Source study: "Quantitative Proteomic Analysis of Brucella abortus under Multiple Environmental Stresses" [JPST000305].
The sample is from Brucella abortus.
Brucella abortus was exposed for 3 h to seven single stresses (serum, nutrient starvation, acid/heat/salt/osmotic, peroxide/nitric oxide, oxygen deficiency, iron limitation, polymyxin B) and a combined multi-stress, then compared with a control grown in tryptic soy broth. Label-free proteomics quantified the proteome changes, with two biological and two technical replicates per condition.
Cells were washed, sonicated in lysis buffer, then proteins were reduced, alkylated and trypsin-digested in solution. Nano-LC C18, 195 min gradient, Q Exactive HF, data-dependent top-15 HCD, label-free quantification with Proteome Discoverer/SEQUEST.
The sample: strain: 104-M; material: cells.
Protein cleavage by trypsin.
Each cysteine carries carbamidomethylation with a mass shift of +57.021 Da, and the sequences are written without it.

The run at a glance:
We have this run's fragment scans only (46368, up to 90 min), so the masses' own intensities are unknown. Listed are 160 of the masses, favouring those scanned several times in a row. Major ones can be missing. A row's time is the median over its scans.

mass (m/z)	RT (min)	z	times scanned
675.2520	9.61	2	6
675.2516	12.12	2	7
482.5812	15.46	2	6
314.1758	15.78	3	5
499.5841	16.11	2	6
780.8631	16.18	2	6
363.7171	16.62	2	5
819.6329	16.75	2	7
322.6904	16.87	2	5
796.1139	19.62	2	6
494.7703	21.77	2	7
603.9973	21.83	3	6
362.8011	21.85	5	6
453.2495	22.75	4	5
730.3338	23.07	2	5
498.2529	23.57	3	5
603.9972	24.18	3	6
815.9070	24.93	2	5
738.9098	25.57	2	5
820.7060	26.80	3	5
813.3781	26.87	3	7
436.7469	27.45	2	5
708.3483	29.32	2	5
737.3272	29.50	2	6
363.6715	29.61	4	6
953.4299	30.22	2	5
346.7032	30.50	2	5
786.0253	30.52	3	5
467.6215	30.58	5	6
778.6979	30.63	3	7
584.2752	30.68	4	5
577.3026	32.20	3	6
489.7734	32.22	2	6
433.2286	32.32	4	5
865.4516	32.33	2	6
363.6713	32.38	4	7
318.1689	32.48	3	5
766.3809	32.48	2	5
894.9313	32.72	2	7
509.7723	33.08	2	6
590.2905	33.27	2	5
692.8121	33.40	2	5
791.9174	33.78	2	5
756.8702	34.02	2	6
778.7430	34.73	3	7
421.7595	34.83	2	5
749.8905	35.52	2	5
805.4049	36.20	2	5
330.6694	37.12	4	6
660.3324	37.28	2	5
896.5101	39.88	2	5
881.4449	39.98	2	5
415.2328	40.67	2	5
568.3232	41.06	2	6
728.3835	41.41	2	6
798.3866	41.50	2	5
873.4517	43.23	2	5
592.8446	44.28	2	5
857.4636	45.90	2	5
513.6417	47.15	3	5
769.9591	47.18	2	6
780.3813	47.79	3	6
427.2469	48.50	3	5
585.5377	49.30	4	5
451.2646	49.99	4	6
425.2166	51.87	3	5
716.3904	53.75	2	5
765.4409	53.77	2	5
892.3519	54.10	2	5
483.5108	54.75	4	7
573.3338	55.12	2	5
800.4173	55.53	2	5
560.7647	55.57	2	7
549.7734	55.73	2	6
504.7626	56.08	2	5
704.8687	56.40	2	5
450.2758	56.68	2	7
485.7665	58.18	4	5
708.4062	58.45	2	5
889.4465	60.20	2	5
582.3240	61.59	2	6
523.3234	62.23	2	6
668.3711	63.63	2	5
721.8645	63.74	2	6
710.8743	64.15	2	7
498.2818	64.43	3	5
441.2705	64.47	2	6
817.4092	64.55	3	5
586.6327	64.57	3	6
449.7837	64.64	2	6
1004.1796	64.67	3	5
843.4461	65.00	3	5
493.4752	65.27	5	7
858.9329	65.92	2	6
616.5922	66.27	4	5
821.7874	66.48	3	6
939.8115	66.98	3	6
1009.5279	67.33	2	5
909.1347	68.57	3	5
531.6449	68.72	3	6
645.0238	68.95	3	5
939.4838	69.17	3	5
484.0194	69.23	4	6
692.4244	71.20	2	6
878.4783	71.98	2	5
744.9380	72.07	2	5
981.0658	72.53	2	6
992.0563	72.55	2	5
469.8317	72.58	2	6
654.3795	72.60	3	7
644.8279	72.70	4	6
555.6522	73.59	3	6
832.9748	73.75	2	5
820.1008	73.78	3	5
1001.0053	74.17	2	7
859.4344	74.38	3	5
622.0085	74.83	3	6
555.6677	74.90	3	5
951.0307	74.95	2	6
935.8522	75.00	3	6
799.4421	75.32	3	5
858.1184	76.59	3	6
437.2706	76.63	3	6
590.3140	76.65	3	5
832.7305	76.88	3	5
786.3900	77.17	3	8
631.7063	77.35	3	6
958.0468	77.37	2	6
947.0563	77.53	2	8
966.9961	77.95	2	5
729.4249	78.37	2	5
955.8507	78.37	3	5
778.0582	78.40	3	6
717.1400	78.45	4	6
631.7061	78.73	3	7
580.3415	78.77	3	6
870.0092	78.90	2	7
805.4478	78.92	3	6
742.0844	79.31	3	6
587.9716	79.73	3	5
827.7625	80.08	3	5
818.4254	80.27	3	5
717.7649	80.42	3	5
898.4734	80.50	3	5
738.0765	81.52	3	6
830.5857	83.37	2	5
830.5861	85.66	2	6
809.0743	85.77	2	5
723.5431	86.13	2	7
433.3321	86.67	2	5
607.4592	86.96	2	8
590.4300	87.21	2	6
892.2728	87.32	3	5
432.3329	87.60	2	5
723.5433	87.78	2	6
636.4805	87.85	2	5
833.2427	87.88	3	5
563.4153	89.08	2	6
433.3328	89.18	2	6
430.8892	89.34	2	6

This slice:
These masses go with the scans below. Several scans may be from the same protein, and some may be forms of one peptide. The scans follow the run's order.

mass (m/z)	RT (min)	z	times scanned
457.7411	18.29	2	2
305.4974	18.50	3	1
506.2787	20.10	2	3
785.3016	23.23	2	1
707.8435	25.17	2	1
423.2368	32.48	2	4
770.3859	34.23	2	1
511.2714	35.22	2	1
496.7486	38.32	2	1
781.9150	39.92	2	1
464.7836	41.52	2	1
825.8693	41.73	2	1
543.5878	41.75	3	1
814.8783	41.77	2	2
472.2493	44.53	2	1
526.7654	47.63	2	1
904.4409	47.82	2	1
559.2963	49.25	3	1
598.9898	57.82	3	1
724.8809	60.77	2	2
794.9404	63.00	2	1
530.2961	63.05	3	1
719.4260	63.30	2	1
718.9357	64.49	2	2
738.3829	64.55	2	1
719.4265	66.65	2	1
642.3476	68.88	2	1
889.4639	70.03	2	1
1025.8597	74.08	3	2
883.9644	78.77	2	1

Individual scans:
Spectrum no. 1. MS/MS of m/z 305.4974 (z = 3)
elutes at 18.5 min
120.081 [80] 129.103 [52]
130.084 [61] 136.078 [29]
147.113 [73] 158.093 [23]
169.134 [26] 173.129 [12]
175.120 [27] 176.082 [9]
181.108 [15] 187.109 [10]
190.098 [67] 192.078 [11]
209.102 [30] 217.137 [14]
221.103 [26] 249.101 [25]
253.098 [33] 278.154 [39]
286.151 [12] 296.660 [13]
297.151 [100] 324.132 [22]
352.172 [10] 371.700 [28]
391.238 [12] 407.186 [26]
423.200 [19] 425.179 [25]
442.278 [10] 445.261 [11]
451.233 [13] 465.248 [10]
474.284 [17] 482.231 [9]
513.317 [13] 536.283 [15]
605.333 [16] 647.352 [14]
Likeliest peptide: TAHDVLMK
Assignment confidence: 99%
Next best: n/a
From: Transcriptional regulator, LysR family (BruAb1_1491, Q57C15)
Assigned peaks:
y1-H2O 129.103
y1 147.113
y2 278.154
AHD internal 324.132
y6^2+ 371.700
y3 391.238
AHDV internal 423.200
b4 425.179
HDVL internal 465.248
y5 605.333

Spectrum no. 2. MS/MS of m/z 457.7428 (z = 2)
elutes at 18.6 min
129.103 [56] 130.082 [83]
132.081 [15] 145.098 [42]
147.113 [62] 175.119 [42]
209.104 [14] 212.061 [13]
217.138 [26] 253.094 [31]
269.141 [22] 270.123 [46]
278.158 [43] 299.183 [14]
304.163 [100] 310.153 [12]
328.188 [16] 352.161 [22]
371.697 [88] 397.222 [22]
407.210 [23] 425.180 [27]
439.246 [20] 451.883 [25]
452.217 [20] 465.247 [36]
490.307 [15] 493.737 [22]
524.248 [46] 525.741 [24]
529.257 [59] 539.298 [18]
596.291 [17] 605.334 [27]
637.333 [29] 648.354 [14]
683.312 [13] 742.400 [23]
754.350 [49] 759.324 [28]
Same neutral mass as scan 1, in a different charge state and at about the same time. The peaks in common include that scan's b4, y1, y5 and y6^2+.
Likeliest peptide: TAHDVLMK
Assignment confidence: 99%
Next best: n/a
From: Transcriptional regulator, LysR family (BruAb1_1491, Q57C15)
Assigned peaks:
y1-H2O 129.103
a2 145.098
y1 147.113
b3 310.153
DVL internal 328.188
HDV internal 352.161
y6^2+ 371.697
b4 425.180
HDVL internal 465.247
y4 490.307
b5 524.248
y5 605.334
b6 637.333
y6 742.400

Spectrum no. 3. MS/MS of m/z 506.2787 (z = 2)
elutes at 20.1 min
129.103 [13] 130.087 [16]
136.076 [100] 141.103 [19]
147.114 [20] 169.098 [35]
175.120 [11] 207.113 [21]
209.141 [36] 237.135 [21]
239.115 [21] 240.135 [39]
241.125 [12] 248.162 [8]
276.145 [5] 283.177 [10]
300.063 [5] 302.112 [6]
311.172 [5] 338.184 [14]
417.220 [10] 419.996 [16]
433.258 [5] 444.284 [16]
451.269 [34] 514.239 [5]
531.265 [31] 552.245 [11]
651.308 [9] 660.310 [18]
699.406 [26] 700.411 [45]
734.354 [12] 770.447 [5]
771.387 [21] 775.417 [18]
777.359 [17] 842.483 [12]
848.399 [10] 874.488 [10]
Likeliest peptide: HVEGEVTLK
Assignment confidence: 99%
Next best: n/a
From: Argininosuccinate synthase (argG, Q57FU2)
Assigned peaks:
y1-H2O 129.103
y1-NH3 130.087
y1 147.114
a2 209.141
b2 237.135
a3 338.184
b5 552.245
b6 651.308
b7-H2O 734.354
y7 775.417
y8 874.488
Likely co-fragmented peptide: HTVLYDQENQNR/3 at m/z 506.24, with y1 175.120, b2 239.115, y3 417.220, b4 451.269, y4 531.265, y5 660.310

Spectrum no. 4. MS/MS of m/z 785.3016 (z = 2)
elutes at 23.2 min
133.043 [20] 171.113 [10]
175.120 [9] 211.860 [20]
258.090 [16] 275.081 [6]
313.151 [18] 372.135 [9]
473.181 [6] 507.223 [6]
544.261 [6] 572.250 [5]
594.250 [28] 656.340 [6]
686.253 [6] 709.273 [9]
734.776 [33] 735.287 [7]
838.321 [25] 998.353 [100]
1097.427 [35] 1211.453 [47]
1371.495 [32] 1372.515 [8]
Likeliest peptide: TPCNVCEDCCVR
Assignment confidence: 99%
Next best: n/a
From: Transcriptional regulator, Crp/Fnr family (BruAb1_0671, Q57E88)
Assigned peaks:
C(cam) immonium 133.043
a2 171.113
y1 175.120
PC internal 258.090
CN internal 275.081
PCN internal 372.135
b4 473.181
b5 572.250
y4 594.250
y10^2+ 686.253
y5 709.273
y11^2+ 734.776
y6 838.321
y7 998.353
y8 1097.427
y9 1211.453
y10 1371.495

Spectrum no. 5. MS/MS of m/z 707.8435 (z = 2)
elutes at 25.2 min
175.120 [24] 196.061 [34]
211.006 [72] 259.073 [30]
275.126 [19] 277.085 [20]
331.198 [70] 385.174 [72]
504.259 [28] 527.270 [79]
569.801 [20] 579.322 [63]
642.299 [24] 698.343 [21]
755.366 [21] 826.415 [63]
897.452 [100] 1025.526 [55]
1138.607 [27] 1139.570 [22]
Likeliest peptide: EM[Oxidation]LQAAIDHSQR
Assignment confidence: 99%
Next best: n/a
From: Argininosuccinate synthase (argG, Q57FU2)
Assigned peaks:
y1 175.120
b2-H2O 259.073
b2 277.085
y9-H2O^2+ 504.259
y4 527.270
y10^2+ 569.801
y5 642.299
y7 826.415
y8 897.452
y9 1025.526
y10 1138.607

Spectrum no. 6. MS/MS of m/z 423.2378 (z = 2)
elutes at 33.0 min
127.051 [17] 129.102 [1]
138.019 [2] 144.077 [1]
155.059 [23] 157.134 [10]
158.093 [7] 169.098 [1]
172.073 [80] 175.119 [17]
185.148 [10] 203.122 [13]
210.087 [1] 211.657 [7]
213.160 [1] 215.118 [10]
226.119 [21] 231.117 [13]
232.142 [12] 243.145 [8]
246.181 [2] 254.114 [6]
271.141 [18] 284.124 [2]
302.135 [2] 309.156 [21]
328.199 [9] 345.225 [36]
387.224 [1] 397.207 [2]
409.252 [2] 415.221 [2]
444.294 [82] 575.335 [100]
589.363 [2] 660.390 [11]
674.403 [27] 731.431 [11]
Likeliest peptide: GNVMVIGR
Assignment confidence: 99%
Next best: n/a
From: Argininosuccinate synthase (argG, Q57FU2)
Assigned peaks:
a2 144.077
y1-NH3 158.093
b2 172.073
y1 175.119
VM-CO internal 203.122
VI internal 213.160
VM internal 231.117
y2 232.142
a3 243.145
b3-NH3 254.114
b3 271.141
y3-NH3 328.199
y3 345.225
y4 444.294
y5 575.335
y6 674.403

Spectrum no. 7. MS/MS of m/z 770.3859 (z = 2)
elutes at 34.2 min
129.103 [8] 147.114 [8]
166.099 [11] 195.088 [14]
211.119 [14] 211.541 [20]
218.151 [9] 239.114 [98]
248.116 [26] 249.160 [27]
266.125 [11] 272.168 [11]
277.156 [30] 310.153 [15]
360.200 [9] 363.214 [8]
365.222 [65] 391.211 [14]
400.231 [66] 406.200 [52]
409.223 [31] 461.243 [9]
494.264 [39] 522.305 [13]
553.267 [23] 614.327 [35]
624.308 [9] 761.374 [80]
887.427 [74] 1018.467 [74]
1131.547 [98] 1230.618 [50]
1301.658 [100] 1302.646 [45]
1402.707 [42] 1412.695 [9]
Likeliest peptide: no peptide assigned

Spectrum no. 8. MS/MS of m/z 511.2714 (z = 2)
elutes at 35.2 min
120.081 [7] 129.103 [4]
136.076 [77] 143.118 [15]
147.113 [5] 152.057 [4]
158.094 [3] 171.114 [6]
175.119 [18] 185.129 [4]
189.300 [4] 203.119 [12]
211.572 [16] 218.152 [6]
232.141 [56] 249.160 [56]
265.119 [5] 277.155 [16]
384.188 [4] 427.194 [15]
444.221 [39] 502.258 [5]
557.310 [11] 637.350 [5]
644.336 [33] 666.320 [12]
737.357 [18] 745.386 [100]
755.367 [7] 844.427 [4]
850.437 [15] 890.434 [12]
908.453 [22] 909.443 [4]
Likeliest peptide: IYTSLPDGR
Assignment confidence: 99%
Next best: n/a
From: Transcriptional regulator, Crp/Fnr family (BruAb1_0671, Q57E88)
Assigned peaks:
Y immonium 136.076
y1-NH3 158.094
y1 175.119
y2 232.141
a2 249.160
YT internal 265.119
b2 277.155
y4-NH3 427.194
y4 444.221
y5 557.310
y6 644.336
y7 745.386
y8-H2O 890.434
y8 908.453

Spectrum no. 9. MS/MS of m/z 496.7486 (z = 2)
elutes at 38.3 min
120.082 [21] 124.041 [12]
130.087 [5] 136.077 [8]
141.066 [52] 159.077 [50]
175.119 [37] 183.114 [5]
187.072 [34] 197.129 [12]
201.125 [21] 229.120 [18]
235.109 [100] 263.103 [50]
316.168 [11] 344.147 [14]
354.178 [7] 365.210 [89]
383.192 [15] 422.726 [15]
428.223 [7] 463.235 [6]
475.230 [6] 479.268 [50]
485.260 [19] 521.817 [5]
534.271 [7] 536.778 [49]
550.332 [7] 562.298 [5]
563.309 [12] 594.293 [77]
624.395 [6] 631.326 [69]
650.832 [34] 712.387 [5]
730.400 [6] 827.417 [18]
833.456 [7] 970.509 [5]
Likeliest peptide: unidentified

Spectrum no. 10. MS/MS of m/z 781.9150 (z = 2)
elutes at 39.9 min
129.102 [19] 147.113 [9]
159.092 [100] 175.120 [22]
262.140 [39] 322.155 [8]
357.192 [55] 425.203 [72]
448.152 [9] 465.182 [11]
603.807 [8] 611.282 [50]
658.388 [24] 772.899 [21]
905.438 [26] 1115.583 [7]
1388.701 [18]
Likeliest peptide: no peptide assigned

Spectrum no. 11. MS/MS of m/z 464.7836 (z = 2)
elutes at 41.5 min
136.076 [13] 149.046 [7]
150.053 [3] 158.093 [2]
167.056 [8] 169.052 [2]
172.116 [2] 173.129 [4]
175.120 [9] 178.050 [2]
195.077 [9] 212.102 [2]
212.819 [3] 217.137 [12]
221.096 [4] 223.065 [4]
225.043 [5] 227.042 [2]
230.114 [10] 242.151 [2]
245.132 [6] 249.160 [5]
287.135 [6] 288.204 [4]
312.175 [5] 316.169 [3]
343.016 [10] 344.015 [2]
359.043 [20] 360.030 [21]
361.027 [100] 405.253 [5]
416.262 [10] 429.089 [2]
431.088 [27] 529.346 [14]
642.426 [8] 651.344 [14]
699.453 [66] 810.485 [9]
Likeliest peptide: TQGLIQLR
Assignment confidence: 99%
Next best: n/a
From: Transcriptional regulator, Crp/Fnr family (BruAb1_0671, Q57E88)
Assigned peaks:
y1-NH3 158.093
y1 175.120
b2-H2O 212.102
b2 230.114
b3 287.135
y2 288.204
y3 416.262
y4 529.346
y5 642.426
y6 699.453
y7-NH3 810.485

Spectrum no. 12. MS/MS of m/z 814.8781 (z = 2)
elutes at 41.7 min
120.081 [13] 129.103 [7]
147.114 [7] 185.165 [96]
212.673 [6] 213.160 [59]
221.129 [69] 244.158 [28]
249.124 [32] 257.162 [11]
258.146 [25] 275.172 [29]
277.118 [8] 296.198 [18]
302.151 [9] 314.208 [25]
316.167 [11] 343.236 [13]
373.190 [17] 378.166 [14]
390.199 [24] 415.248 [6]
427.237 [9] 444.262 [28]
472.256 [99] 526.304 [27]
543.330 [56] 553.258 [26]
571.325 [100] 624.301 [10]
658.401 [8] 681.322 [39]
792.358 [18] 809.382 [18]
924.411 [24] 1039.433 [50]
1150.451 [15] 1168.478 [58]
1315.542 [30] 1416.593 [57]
Likeliest peptide: LVTFEDDQGAYDQK
Assignment confidence: 99%
Next best: n/a
From: Argininosuccinate synthase (argG, Q57FU2)
Assigned peaks:
F immonium 120.081
y1-H2O 129.103
y1 147.114
a2 185.165
b2 213.160
TF-CO internal 221.129
TF internal 249.124
y2-H2O 257.162
y2-NH3 258.146
y2 275.172
FE internal 277.118
b3-H2O 296.198
b3 314.208
TFE internal 378.166
y3 390.199
y4 553.258
y5 624.301
y6 681.322
y7-NH3 792.358
y7 809.382
y8 924.411
y9 1039.433
y10 1168.478
y11 1315.542
y12 1416.593

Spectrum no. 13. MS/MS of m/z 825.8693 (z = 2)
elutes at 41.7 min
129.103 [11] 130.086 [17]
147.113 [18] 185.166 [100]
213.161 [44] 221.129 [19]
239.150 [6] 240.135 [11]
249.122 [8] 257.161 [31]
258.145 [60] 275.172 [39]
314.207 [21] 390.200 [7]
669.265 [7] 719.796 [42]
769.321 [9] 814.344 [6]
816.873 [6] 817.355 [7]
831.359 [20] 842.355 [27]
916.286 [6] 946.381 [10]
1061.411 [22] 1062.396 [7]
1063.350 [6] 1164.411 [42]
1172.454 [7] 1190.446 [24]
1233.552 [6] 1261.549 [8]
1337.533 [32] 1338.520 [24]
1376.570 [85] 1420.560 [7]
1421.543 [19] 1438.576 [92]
Relative to scan 12, this peptide measures about 21.98 Da heavier. Recurring here: scan 12's b2, b3, y1, y2 and y3. Shifted by that mass: that scan's y8 to 946.381, y9 to 1061.411, y10 to 1190.446, y11 to 1337.533, y12 to 1438.576.
Likeliest peptide: LVTFEDDQGAYDQK with a sodium ion in place of a proton (+21.982 Da) (unlocalised)
Assignment confidence: 90%
Next best: n/a
From: Argininosuccinate synthase (argG, Q57FU2)
Assigned peaks:
y1-H2O 129.103
y1-NH3 130.086
y1 147.113
a2 185.166
b2 213.161
TF-CO internal 221.129
TF internal 249.122
y2-H2O 257.161
y2-NH3 258.145
y2 275.172
b3 314.207
y3 390.200
y11^2+ 669.265
y12^2+ 719.796
y13^2+ 769.321
precursor-H2O^2+ 816.873
precursor-NH3^2+ 817.355
b7 842.355
y8 946.381
y9 1061.411
y10-H2O 1172.454
y10 1190.446
b11 1261.549
y11 1337.533
b12 1376.570
y12-H2O 1420.560
y12-NH3 1421.543
y12 1438.576

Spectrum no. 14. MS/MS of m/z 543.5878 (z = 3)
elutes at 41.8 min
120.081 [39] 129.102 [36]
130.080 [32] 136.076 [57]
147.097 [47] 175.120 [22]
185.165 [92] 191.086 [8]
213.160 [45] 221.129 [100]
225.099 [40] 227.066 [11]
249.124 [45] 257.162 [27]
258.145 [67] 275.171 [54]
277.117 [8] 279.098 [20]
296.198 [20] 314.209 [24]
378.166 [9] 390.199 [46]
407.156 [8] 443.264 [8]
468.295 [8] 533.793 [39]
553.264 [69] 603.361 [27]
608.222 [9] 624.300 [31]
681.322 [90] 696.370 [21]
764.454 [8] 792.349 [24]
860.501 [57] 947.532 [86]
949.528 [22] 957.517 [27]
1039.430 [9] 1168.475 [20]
The same neutral mass as scan 12, in a different charge state and at about the same time. Recurring here: that scan's b3, y2, y3, y4, y5, y6, y9 and y10.
Likeliest peptide: LVTFEDDQGAYDQK
Assignment confidence: 99%
Next best: n/a
From: Argininosuccinate synthase (argG, Q57FU2)
Assigned peaks:
F immonium 120.081
y1-H2O 129.102
Y immonium 136.076
a2 185.165
b2 213.160
TF-CO internal 221.129
TF internal 249.124
y2-H2O 257.162
y2-NH3 258.145
y2 275.171
FE internal 277.117
YD internal 279.098
b3-H2O 296.198
b3 314.209
TFE internal 378.166
y3 390.199
YDQ internal 407.156
b4-H2O 443.264
y4 553.264
y5 624.300
y6 681.322
y7-NH3 792.349
y9 1039.430
y10 1168.475

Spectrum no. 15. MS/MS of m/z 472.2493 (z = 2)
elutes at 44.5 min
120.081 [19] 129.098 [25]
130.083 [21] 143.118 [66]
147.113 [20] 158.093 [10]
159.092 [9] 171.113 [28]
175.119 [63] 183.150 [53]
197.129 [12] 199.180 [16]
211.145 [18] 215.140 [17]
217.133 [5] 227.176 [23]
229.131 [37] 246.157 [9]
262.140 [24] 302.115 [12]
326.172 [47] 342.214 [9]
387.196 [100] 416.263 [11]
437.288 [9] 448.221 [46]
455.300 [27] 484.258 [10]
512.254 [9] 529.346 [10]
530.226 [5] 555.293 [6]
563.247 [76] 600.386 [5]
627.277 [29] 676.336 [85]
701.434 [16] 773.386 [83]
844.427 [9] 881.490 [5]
Likeliest peptide: VAPLDWDK
Assignment confidence: 99%
Next best: n/a
From: Transcriptional regulator, LysR family (BruAb1_1491, Q57C15)
Assigned peaks:
a2 143.118
y1 147.113
W immonium 159.092
b2 171.113
PL-CO internal 183.150
PL internal 211.145
y2 262.140
DW internal 302.115
PLD internal 326.172
y6^2+ 387.196
y3 448.221
PLDW internal 512.254
LDWD internal 530.226
y4 563.247
PLDWD internal 627.277
y5 676.336
y6 773.386
y7 844.427

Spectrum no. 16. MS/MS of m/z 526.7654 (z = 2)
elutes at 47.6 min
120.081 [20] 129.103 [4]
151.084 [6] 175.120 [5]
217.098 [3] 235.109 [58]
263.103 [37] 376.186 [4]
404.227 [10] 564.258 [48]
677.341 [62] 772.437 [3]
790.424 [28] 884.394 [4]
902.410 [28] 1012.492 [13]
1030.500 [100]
Likeliest peptide: DFILCSAAR
Assignment confidence: 99%
Next best: n/a
From: Transcriptional regulator, TetR family (BruAb1_1398, Q57CA6)
Assigned peaks:
F immonium 120.081
y1 175.120
a2 235.109
b2 263.103
b3 376.186
y4 404.227
y5 564.258
y6 677.341
y7 790.424

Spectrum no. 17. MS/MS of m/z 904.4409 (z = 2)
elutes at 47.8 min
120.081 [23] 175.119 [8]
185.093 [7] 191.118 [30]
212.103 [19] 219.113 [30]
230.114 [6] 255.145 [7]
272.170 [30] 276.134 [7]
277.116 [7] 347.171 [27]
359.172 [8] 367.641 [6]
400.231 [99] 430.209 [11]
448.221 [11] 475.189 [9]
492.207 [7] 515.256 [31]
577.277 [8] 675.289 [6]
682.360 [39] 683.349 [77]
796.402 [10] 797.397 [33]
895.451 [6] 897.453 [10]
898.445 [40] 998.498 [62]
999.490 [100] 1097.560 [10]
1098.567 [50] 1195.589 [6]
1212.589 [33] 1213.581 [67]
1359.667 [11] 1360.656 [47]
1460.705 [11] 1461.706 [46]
Likeliest peptide: AFQTFDVTTNPANGAPR as its M+1 isotope
Assignment confidence: 90%
Next best: n/a
Assigned peaks:
F immonium 120.081
y1 175.119
a2 191.118
NP internal 212.103
b2 219.113
QT internal 230.114
y2-NH3 255.145
y2 272.170
FQ internal 276.134
b3 347.171
y4 400.231
b4-H2O 430.209
b4 448.221
QTFD internal 492.207
b5-H2O 577.277
y7 682.360
y8 796.402
y9 897.453
y10 998.498
y11 1097.560
y11 iso1 1098.567
y12-NH3 1195.589
y12 1212.589
y12 iso1 1213.581
y13 1359.667
y14 1460.705
y14 iso1 1461.706

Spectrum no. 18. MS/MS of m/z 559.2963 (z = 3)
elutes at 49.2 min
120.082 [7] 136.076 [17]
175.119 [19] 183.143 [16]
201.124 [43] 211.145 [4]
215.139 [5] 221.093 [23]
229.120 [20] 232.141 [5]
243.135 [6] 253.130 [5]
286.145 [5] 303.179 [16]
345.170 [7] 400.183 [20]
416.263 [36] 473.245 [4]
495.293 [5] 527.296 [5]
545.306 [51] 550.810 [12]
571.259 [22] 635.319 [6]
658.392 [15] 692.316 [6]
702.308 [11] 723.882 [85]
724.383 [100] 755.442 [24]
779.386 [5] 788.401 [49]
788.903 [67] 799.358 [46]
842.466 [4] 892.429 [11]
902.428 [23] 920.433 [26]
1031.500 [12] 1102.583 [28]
Likeliest peptide: unassigned
Part of the spectrum fits: VEGMRPYSPLELAGR/3 at m/z 558.96, with y1 175.119, b2 229.120, y2 232.141, y3 303.179, y4 416.263, y5 545.306, y6 658.392, y7 755.442, b8 920.433, y10 1102.583

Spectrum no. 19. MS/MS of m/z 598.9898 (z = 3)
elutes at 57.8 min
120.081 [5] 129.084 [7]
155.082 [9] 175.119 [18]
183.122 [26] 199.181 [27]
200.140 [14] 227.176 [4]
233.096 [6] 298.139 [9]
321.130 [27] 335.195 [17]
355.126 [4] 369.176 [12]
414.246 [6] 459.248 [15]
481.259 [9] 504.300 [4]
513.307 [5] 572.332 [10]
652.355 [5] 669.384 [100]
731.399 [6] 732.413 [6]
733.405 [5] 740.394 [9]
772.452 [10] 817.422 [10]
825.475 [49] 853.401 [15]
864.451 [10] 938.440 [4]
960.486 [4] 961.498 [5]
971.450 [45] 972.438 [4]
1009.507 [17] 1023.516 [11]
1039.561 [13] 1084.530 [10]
Likeliest peptide: QVSALEQDVGVPLFHR
Assignment confidence: 90%
Next best: n/a
From: Transcriptional regulator, LysR family (BruAb1_1491, Q57C15)
Assigned peaks:
F immonium 120.081
y1 175.119
a2 200.140
b3-NH3 298.139
y5^2+ 335.195
b4-NH3 369.176
y3 459.248
y4 572.332
y5-NH3 652.355
y5 669.384
y7 825.475
b8-H2O 853.401
y9 1039.561

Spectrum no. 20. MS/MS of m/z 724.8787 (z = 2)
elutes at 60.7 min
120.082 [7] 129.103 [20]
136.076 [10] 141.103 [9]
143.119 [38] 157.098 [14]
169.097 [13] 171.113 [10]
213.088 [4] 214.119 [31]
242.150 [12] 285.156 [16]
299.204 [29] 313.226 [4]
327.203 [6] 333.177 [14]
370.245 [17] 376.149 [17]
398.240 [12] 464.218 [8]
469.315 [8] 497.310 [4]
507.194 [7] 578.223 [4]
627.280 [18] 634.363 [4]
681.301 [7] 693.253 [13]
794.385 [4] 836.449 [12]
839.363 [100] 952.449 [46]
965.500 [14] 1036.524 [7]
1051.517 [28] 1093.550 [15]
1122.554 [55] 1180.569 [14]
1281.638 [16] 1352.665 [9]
Likeliest peptide: GVGIAVLPDYMADK
Assignment confidence: 99%
Next best: n/a
From: Transcriptional regulator, LysR family (BruAb1_1491, Q57C15)
Assigned peaks:
a2 129.103
Y immonium 136.076
GI-CO internal 143.119
b2 157.098
GI internal 171.113
PD internal 213.088
b3 214.119
GIA internal 242.150
b4 327.203
y3 333.177
a5 370.245
PDY internal 376.149
b5 398.240
y4 464.218
a6 469.315
b6 497.310
PDYM internal 507.194
y5 627.280
PDYMAD internal 693.253
y7 839.363
y8 952.449
y9 1051.517
y10 1122.554

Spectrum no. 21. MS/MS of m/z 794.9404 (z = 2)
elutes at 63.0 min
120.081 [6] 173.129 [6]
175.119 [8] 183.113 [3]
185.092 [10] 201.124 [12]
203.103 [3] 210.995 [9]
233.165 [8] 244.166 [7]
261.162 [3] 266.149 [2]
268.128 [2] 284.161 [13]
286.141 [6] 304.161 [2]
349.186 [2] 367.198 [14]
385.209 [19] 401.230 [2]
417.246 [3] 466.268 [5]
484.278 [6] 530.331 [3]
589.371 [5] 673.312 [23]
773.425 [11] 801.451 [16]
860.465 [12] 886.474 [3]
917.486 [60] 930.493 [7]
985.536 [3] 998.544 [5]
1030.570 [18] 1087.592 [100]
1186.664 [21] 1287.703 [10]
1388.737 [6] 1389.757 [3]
Likeliest peptide: VTTTVGLGSGWLIER
Assignment confidence: 99%
Next best: n/a
From: Transcriptional regulator, LysR family (BruAb1_1491, Q57C15)
Assigned peaks:
a2 173.129
y1 175.119
b2-H2O 183.113
TT-H2O internal 185.092
b2 201.124
TT internal 203.103
b3-H2O 284.161
y2 304.161
b4-H2O 385.209
y3 417.246
b5-H2O 484.278
y4 530.331
y6 773.425
y7 860.465
y8 917.486
y9 1030.570
y10 1087.592
y11 1186.664
y12 1287.703
y13 1388.737

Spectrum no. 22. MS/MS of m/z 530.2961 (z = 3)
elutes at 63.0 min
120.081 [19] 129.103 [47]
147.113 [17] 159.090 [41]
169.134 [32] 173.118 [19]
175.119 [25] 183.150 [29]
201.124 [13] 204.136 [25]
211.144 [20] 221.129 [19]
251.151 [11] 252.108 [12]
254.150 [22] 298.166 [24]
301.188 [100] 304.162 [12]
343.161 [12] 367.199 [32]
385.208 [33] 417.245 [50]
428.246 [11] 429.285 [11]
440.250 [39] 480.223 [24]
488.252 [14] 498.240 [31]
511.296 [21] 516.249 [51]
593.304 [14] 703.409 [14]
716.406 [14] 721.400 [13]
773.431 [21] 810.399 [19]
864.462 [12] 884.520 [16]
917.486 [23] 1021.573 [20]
Same neutral mass as scan 21, in a different charge state and at about the same time. Shared peaks include that scan's b2, y1, y2, y3, y6 and y8.
Likeliest peptide: VTTTVGLGSGWLIER
Assignment confidence: 99%
Next best: n/a
From: Transcriptional regulator, LysR family (BruAb1_1491, Q57C15)
Assigned peaks:
W immonium 159.090
y1 175.119
b2 201.124
y2 304.162
b4-H2O 385.208
y3 417.245
y5 716.406
y6 773.431
y8 917.486

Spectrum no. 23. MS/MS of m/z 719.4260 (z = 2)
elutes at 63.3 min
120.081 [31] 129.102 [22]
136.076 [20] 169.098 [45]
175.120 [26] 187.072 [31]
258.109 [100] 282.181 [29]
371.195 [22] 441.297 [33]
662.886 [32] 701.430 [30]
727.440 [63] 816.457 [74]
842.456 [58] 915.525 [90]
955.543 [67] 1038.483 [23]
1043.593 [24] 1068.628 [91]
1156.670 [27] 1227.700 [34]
Likeliest peptide: IPALQVN[Deamidated]NLLSVR
Assignment confidence: 95%
Next best: n/a
From: Transcriptional regulator, LysR family (BruAb1_1491, Q57C15)
Assigned peaks:
y1 175.120
b3 282.181
y12^2+ 662.886
y6 701.430
y7 816.457
y8 915.525
y9 1043.593
y10 1156.670
y11 1227.700

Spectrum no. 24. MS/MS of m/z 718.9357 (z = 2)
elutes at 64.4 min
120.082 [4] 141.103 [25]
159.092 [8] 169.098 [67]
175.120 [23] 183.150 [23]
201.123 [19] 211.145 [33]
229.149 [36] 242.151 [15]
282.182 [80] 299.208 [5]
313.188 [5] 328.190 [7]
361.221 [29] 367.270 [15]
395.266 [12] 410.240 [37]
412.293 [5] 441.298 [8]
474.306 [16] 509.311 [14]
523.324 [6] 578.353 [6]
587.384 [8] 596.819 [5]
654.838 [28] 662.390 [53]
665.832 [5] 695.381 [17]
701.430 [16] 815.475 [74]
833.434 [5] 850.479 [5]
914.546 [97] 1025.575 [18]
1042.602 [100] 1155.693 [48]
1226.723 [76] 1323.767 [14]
Relative to scan 23, this peptide measures about 0.98 Da lighter. Recurring here: scan 23's b3, y1 and y6. Moved by the same mass: scan 23's y7 to 815.475, y8 to 914.546, y9 to 1042.602, y10 to 1155.693, y11 to 1226.723.
Likeliest peptide: IPALQVNNLLSVR
Assignment confidence: 99%
Next best: n/a
From: Transcriptional regulator, LysR family (BruAb1_1491, Q57C15)
Assigned peaks:
PA-CO internal 141.103
PA internal 169.098
y1 175.120
a2 183.150
LS internal 201.123
b2 211.145
LQ internal 242.151
b3 282.182
ALQ internal 313.188
y3 361.221
a4 367.270
b4 395.266
PALQ internal 410.240
y4 474.306
PALQV internal 509.311
b5 523.324
y10^2+ 578.353
y5 587.384
y12^2+ 662.390
y6 701.430
y7 815.475
b8 850.479
y8 914.546
y9-NH3 1025.575
y9 1042.602
y10 1155.693
y11 1226.723
y12 1323.767

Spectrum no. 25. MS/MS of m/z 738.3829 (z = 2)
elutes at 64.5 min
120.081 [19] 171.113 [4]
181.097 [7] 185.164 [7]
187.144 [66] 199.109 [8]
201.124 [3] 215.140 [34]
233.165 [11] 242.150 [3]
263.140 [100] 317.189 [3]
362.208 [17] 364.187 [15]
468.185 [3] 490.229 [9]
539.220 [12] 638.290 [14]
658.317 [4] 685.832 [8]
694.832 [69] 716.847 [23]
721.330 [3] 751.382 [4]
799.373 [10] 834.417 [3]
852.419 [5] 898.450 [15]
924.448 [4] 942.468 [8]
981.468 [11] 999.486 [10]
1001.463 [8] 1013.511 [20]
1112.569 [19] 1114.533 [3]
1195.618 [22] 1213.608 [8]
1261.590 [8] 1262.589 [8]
Likeliest peptide: unknown

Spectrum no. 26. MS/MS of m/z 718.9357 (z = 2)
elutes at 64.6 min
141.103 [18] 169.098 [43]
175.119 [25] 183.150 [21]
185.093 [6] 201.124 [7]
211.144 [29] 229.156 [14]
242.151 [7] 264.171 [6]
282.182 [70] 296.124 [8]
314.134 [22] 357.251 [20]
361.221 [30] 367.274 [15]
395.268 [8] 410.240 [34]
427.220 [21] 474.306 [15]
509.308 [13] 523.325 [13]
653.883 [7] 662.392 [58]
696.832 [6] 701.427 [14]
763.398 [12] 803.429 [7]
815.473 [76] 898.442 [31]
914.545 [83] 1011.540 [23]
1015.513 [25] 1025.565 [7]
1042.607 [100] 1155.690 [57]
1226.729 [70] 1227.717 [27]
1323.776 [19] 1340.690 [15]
Same precursor as scan 24 and at about the same time. Shared peaks include that scan's y6, y7, y8, y9, y10, y11, y12 and y12^2+.
Likeliest peptide: IPALQVNNLLSVR
Assignment confidence: 99%
Next best: n/a
From: Transcriptional regulator, LysR family (BruAb1_1491, Q57C15)
Assigned peaks:
PA-CO internal 141.103
PA internal 169.098
y1 175.119
a2 183.150
LS internal 201.124
b2 211.144
LQ internal 242.151
b3-H2O 264.171
b3 282.182
y3 361.221
a4 367.274
b4 395.268
PALQ internal 410.240
y4 474.306
PALQV internal 509.308
b5 523.325
y12-NH3^2+ 653.883
y12^2+ 662.392
y6 701.427
y7 815.473
y8 914.545
y9-NH3 1025.565
y9 1042.607
y10 1155.690
y11 1226.729
y12 1323.776

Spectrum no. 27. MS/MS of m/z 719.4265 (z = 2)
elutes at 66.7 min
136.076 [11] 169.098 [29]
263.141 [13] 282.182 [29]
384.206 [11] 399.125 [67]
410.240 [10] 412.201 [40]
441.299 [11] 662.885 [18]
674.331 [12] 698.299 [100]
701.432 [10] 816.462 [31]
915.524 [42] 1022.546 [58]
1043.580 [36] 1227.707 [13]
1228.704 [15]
The same precursor as scan 23, but 3 min later. Recurring here: scan 23's b3, y6, y7, y8, y9, y11 and y12^2+.
Likeliest peptide: IPALQVN[Deamidated]NLLSVR
Assignment confidence: 95%
Next best: IPALQVNN[Deamidated]LLSVR (5%)
From: Transcriptional regulator, LysR family (BruAb1_1491, Q57C15)
Assigned peaks (first sequence):
b3 282.182
PALQ internal 410.240
y12^2+ 662.885
y6 701.432
y7 816.462
y8 915.524
y9 1043.580
y11 1227.707
y11 iso1 1228.704

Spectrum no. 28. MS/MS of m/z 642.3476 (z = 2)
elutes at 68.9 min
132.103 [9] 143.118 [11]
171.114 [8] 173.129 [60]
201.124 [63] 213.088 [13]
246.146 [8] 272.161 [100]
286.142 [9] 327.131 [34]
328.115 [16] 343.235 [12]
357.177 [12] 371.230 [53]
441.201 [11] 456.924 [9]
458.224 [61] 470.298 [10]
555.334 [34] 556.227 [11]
Likeliest peptide: SLAVVAGLDPDNL
Assignment confidence: 99%
Next best: n/a
From: Transcriptional regulator, Crp/Fnr family (BruAb1_0671, Q57E88)
Assigned peaks:
y1 132.103
AV-CO internal 143.118
AV internal 171.114
a2 173.129
b2 201.124
DP internal 213.088
y2 246.146
b3 272.161
GLD internal 286.142
PDN internal 327.131
DPD internal 328.115
a4 343.235
AGLD internal 357.177
b4 371.230
y4-NH3 441.201
y4 458.224
b5 470.298
y5-NH3 556.227

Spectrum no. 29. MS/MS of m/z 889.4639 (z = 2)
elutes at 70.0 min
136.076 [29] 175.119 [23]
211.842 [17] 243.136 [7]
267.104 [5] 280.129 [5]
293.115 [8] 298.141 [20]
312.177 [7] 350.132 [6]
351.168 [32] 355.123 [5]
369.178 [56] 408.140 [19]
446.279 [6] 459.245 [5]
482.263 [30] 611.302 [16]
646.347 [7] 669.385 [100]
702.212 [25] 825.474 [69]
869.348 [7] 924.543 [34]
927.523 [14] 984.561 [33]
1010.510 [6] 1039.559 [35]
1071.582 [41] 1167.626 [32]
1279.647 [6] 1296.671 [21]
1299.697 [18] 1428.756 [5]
Relative to scan 19, this peptide measures about 17.03 Da lighter. Shared peaks include scan 19's y1, y3, y5, y7 and y9.
Likeliest peptide: [Gln->pyro-Glu]-QVSALEQDVGVPLFHR
Assignment confidence: 99%
Next best: n/a
From: Transcriptional regulator, LysR family (BruAb1_1491, Q57C15)
Assigned peaks:
y1 175.119
LE internal 243.136
b3-H2O 280.129
b3 298.141
y2 312.177
b4-H2O 351.168
b4 369.178
y3 459.245
b5 482.263
b6 611.302
y5 669.385
y7 825.474
y8 924.543
y9 1039.559
y10 1167.626
y11-NH3 1279.647
y11 1296.671
Likely co-fragmented peptide: GEYEDLSGPAIEAWLK/2 at m/z 889.44, with b3 350.132, y3 446.279, y10 1071.582, y12 1299.697

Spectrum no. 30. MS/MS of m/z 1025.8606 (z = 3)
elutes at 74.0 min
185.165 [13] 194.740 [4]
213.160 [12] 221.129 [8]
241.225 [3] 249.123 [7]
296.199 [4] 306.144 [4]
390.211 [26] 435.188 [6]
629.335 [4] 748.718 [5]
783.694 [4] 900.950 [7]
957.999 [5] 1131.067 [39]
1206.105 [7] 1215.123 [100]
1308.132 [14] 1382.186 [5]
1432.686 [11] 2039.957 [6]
Likeliest peptide: IVTFGEPAPSYLTGLNWLETAGRPDGSAR
Assignment confidence: 60%
Next best: n/a
From: Transcriptional regulator, LysR family (BruAb1_1491, Q57C15), if the peptide is right
Assigned peaks:
a2 185.165
b2 213.160
TF-CO internal 221.129
TF internal 249.123
b3-H2O 296.199
TFG internal 306.144
y4 390.211
TFGE internal 435.188
b6-H2O 629.335
y17^2+ 900.950
y21^2+ 1131.067
y23-H2O^2+ 1206.105
y23^2+ 1215.123
y25^2+ 1308.132

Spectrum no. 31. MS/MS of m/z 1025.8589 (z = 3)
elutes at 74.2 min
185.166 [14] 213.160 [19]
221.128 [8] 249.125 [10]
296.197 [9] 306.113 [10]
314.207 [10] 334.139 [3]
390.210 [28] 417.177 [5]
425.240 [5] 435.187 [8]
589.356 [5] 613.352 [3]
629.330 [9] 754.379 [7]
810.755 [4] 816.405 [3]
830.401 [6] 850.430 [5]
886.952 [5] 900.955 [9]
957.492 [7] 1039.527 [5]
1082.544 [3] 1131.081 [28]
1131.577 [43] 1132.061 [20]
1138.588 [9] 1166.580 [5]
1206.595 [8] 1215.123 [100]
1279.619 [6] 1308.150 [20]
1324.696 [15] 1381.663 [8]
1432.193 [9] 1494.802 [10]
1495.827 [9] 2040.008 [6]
Likeliest peptide: IVTFGEPAPSYLTGLNWLETAGRPDGSAR
Assignment confidence: 90%
Next best: n/a
From: Transcriptional regulator, LysR family (BruAb1_1491, Q57C15)
Assigned peaks:
a2 185.166
b2 213.160
TF-CO internal 221.128
TF internal 249.125
b3-H2O 296.197
b3 314.207
FGE internal 334.139
y4 390.210
TFGE internal 435.187
b6-H2O 629.330
y16^2+ 850.430
y17^2+ 900.955
y18^2+ 957.492
y20^2+ 1082.544
y21^2+ 1131.081
y21^2+ iso1 1131.577
y22^2+ 1166.580
y23-NH3^2+ 1206.595
y23^2+ 1215.123
y24^2+ 1279.619
y25^2+ 1308.150
y26^2+ 1381.663
y27^2+ 1432.193

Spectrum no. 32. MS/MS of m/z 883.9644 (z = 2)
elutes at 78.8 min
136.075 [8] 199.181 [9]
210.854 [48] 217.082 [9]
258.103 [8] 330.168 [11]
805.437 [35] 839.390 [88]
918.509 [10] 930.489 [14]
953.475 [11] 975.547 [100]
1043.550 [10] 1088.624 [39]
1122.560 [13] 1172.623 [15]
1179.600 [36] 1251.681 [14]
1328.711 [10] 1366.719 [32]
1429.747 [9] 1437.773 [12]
Likeliest peptide: TDIADYLGLTIETVSR
Assignment confidence: 99%
Next best: n/a
From: Transcriptional regulator, Crp/Fnr family (BruAb1_0671, Q57E88)
Assigned peaks:
Y immonium 136.075
b2 217.082
b3 330.168
y7 805.437
y8 918.509
y9 975.547
y10 1088.624
y11 1251.681
y12 1366.719
y13 1437.773

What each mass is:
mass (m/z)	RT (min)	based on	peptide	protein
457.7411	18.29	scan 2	TAHDVLMK	Transcriptional regulator, LysR family (Q57C15)
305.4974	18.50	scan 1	TAHDVLMK	Transcriptional regulator, LysR family (Q57C15)
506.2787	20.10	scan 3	HVEGEVTLK	argG
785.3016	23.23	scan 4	TPCNVCEDCCVR	Transcriptional regulator, Crp/Fnr family (Q57E88)
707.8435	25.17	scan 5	EM[Oxidation]LQAAIDHSQR	argG
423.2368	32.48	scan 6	GNVMVIGR	argG
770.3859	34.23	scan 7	not assigned	-
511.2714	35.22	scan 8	IYTSLPDGR	Transcriptional regulator, Crp/Fnr family (Q57E88)
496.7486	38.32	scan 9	not assigned	-
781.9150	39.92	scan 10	not assigned	-
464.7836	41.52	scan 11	TQGLIQLR	Transcriptional regulator, Crp/Fnr family (Q57E88)
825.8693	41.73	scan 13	LVTFEDDQGAYDQK and a sodium ion in place of a proton (+21.982 Da), position not fixed by the fragments	argG
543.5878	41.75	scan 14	LVTFEDDQGAYDQK	argG
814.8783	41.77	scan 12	LVTFEDDQGAYDQK	argG
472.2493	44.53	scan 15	VAPLDWDK	Transcriptional regulator, LysR family (Q57C15)
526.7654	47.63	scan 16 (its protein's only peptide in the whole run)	DFILCSAAR	Transcriptional regulator, TetR family (Q57CA6) (rests on one peptide)
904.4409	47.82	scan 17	AFQTFDVTTNPANGAPR as its M+1 isotope	-
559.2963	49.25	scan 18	not assigned	-
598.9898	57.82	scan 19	QVSALEQDVGVPLFHR	Transcriptional regulator, LysR family (Q57C15)
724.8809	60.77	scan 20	GVGIAVLPDYMADK	Transcriptional regulator, LysR family (Q57C15)
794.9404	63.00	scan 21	VTTTVGLGSGWLIER	Transcriptional regulator, LysR family (Q57C15)
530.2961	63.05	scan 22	VTTTVGLGSGWLIER	Transcriptional regulator, LysR family (Q57C15)
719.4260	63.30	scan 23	IPALQVN[Deamidated]NLLSVR	Transcriptional regulator, LysR family (Q57C15)
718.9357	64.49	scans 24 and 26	IPALQVNNLLSVR	Transcriptional regulator, LysR family (Q57C15)
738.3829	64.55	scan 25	not assigned	-
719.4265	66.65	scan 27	IPALQVN[Deamidated]NLLSVR (site uncertain)	Transcriptional regulator, LysR family (Q57C15)
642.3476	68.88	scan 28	SLAVVAGLDPDNL	Transcriptional regulator, Crp/Fnr family (Q57E88)
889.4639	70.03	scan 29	[Gln->pyro-Glu]-QVSALEQDVGVPLFHR	Transcriptional regulator, LysR family (Q57C15)
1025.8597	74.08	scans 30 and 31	IVTFGEPAPSYLTGLNWLETAGRPDGSAR	Transcriptional regulator, LysR family (Q57C15)
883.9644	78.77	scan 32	TDIADYLGLTIETVSR	Transcriptional regulator, Crp/Fnr family (Q57E88)

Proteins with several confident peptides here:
- Scans 1, 2, 15, 19, 20, 21, 22, 23, 24, 26, 27, 29 and 31: 7 peptides of Transcriptional regulator, LysR family (BruAb1_1491, Q57C15). These scans cover residues 2-9, 39-54, 71-78, 99-113, 192-233 and 239-252 of its 301 residues. Scan 30 may belong here too.
- Scans 3, 5, 6, 12, 13 and 14: 4 peptides of Argininosuccinate synthase (argG, Q57FU2). These scans cover residues 329-349, 353-360 and 371-384 of its 406 residues.
- Scans 4, 8, 11, 28 and 32: 5 peptides of Transcriptional regulator, Crp/Fnr family (BruAb1_0671, Q57E88). These scans cover residues 15-26, 77-85, 195-210, 217-224 and 236-248 of its 248 residues.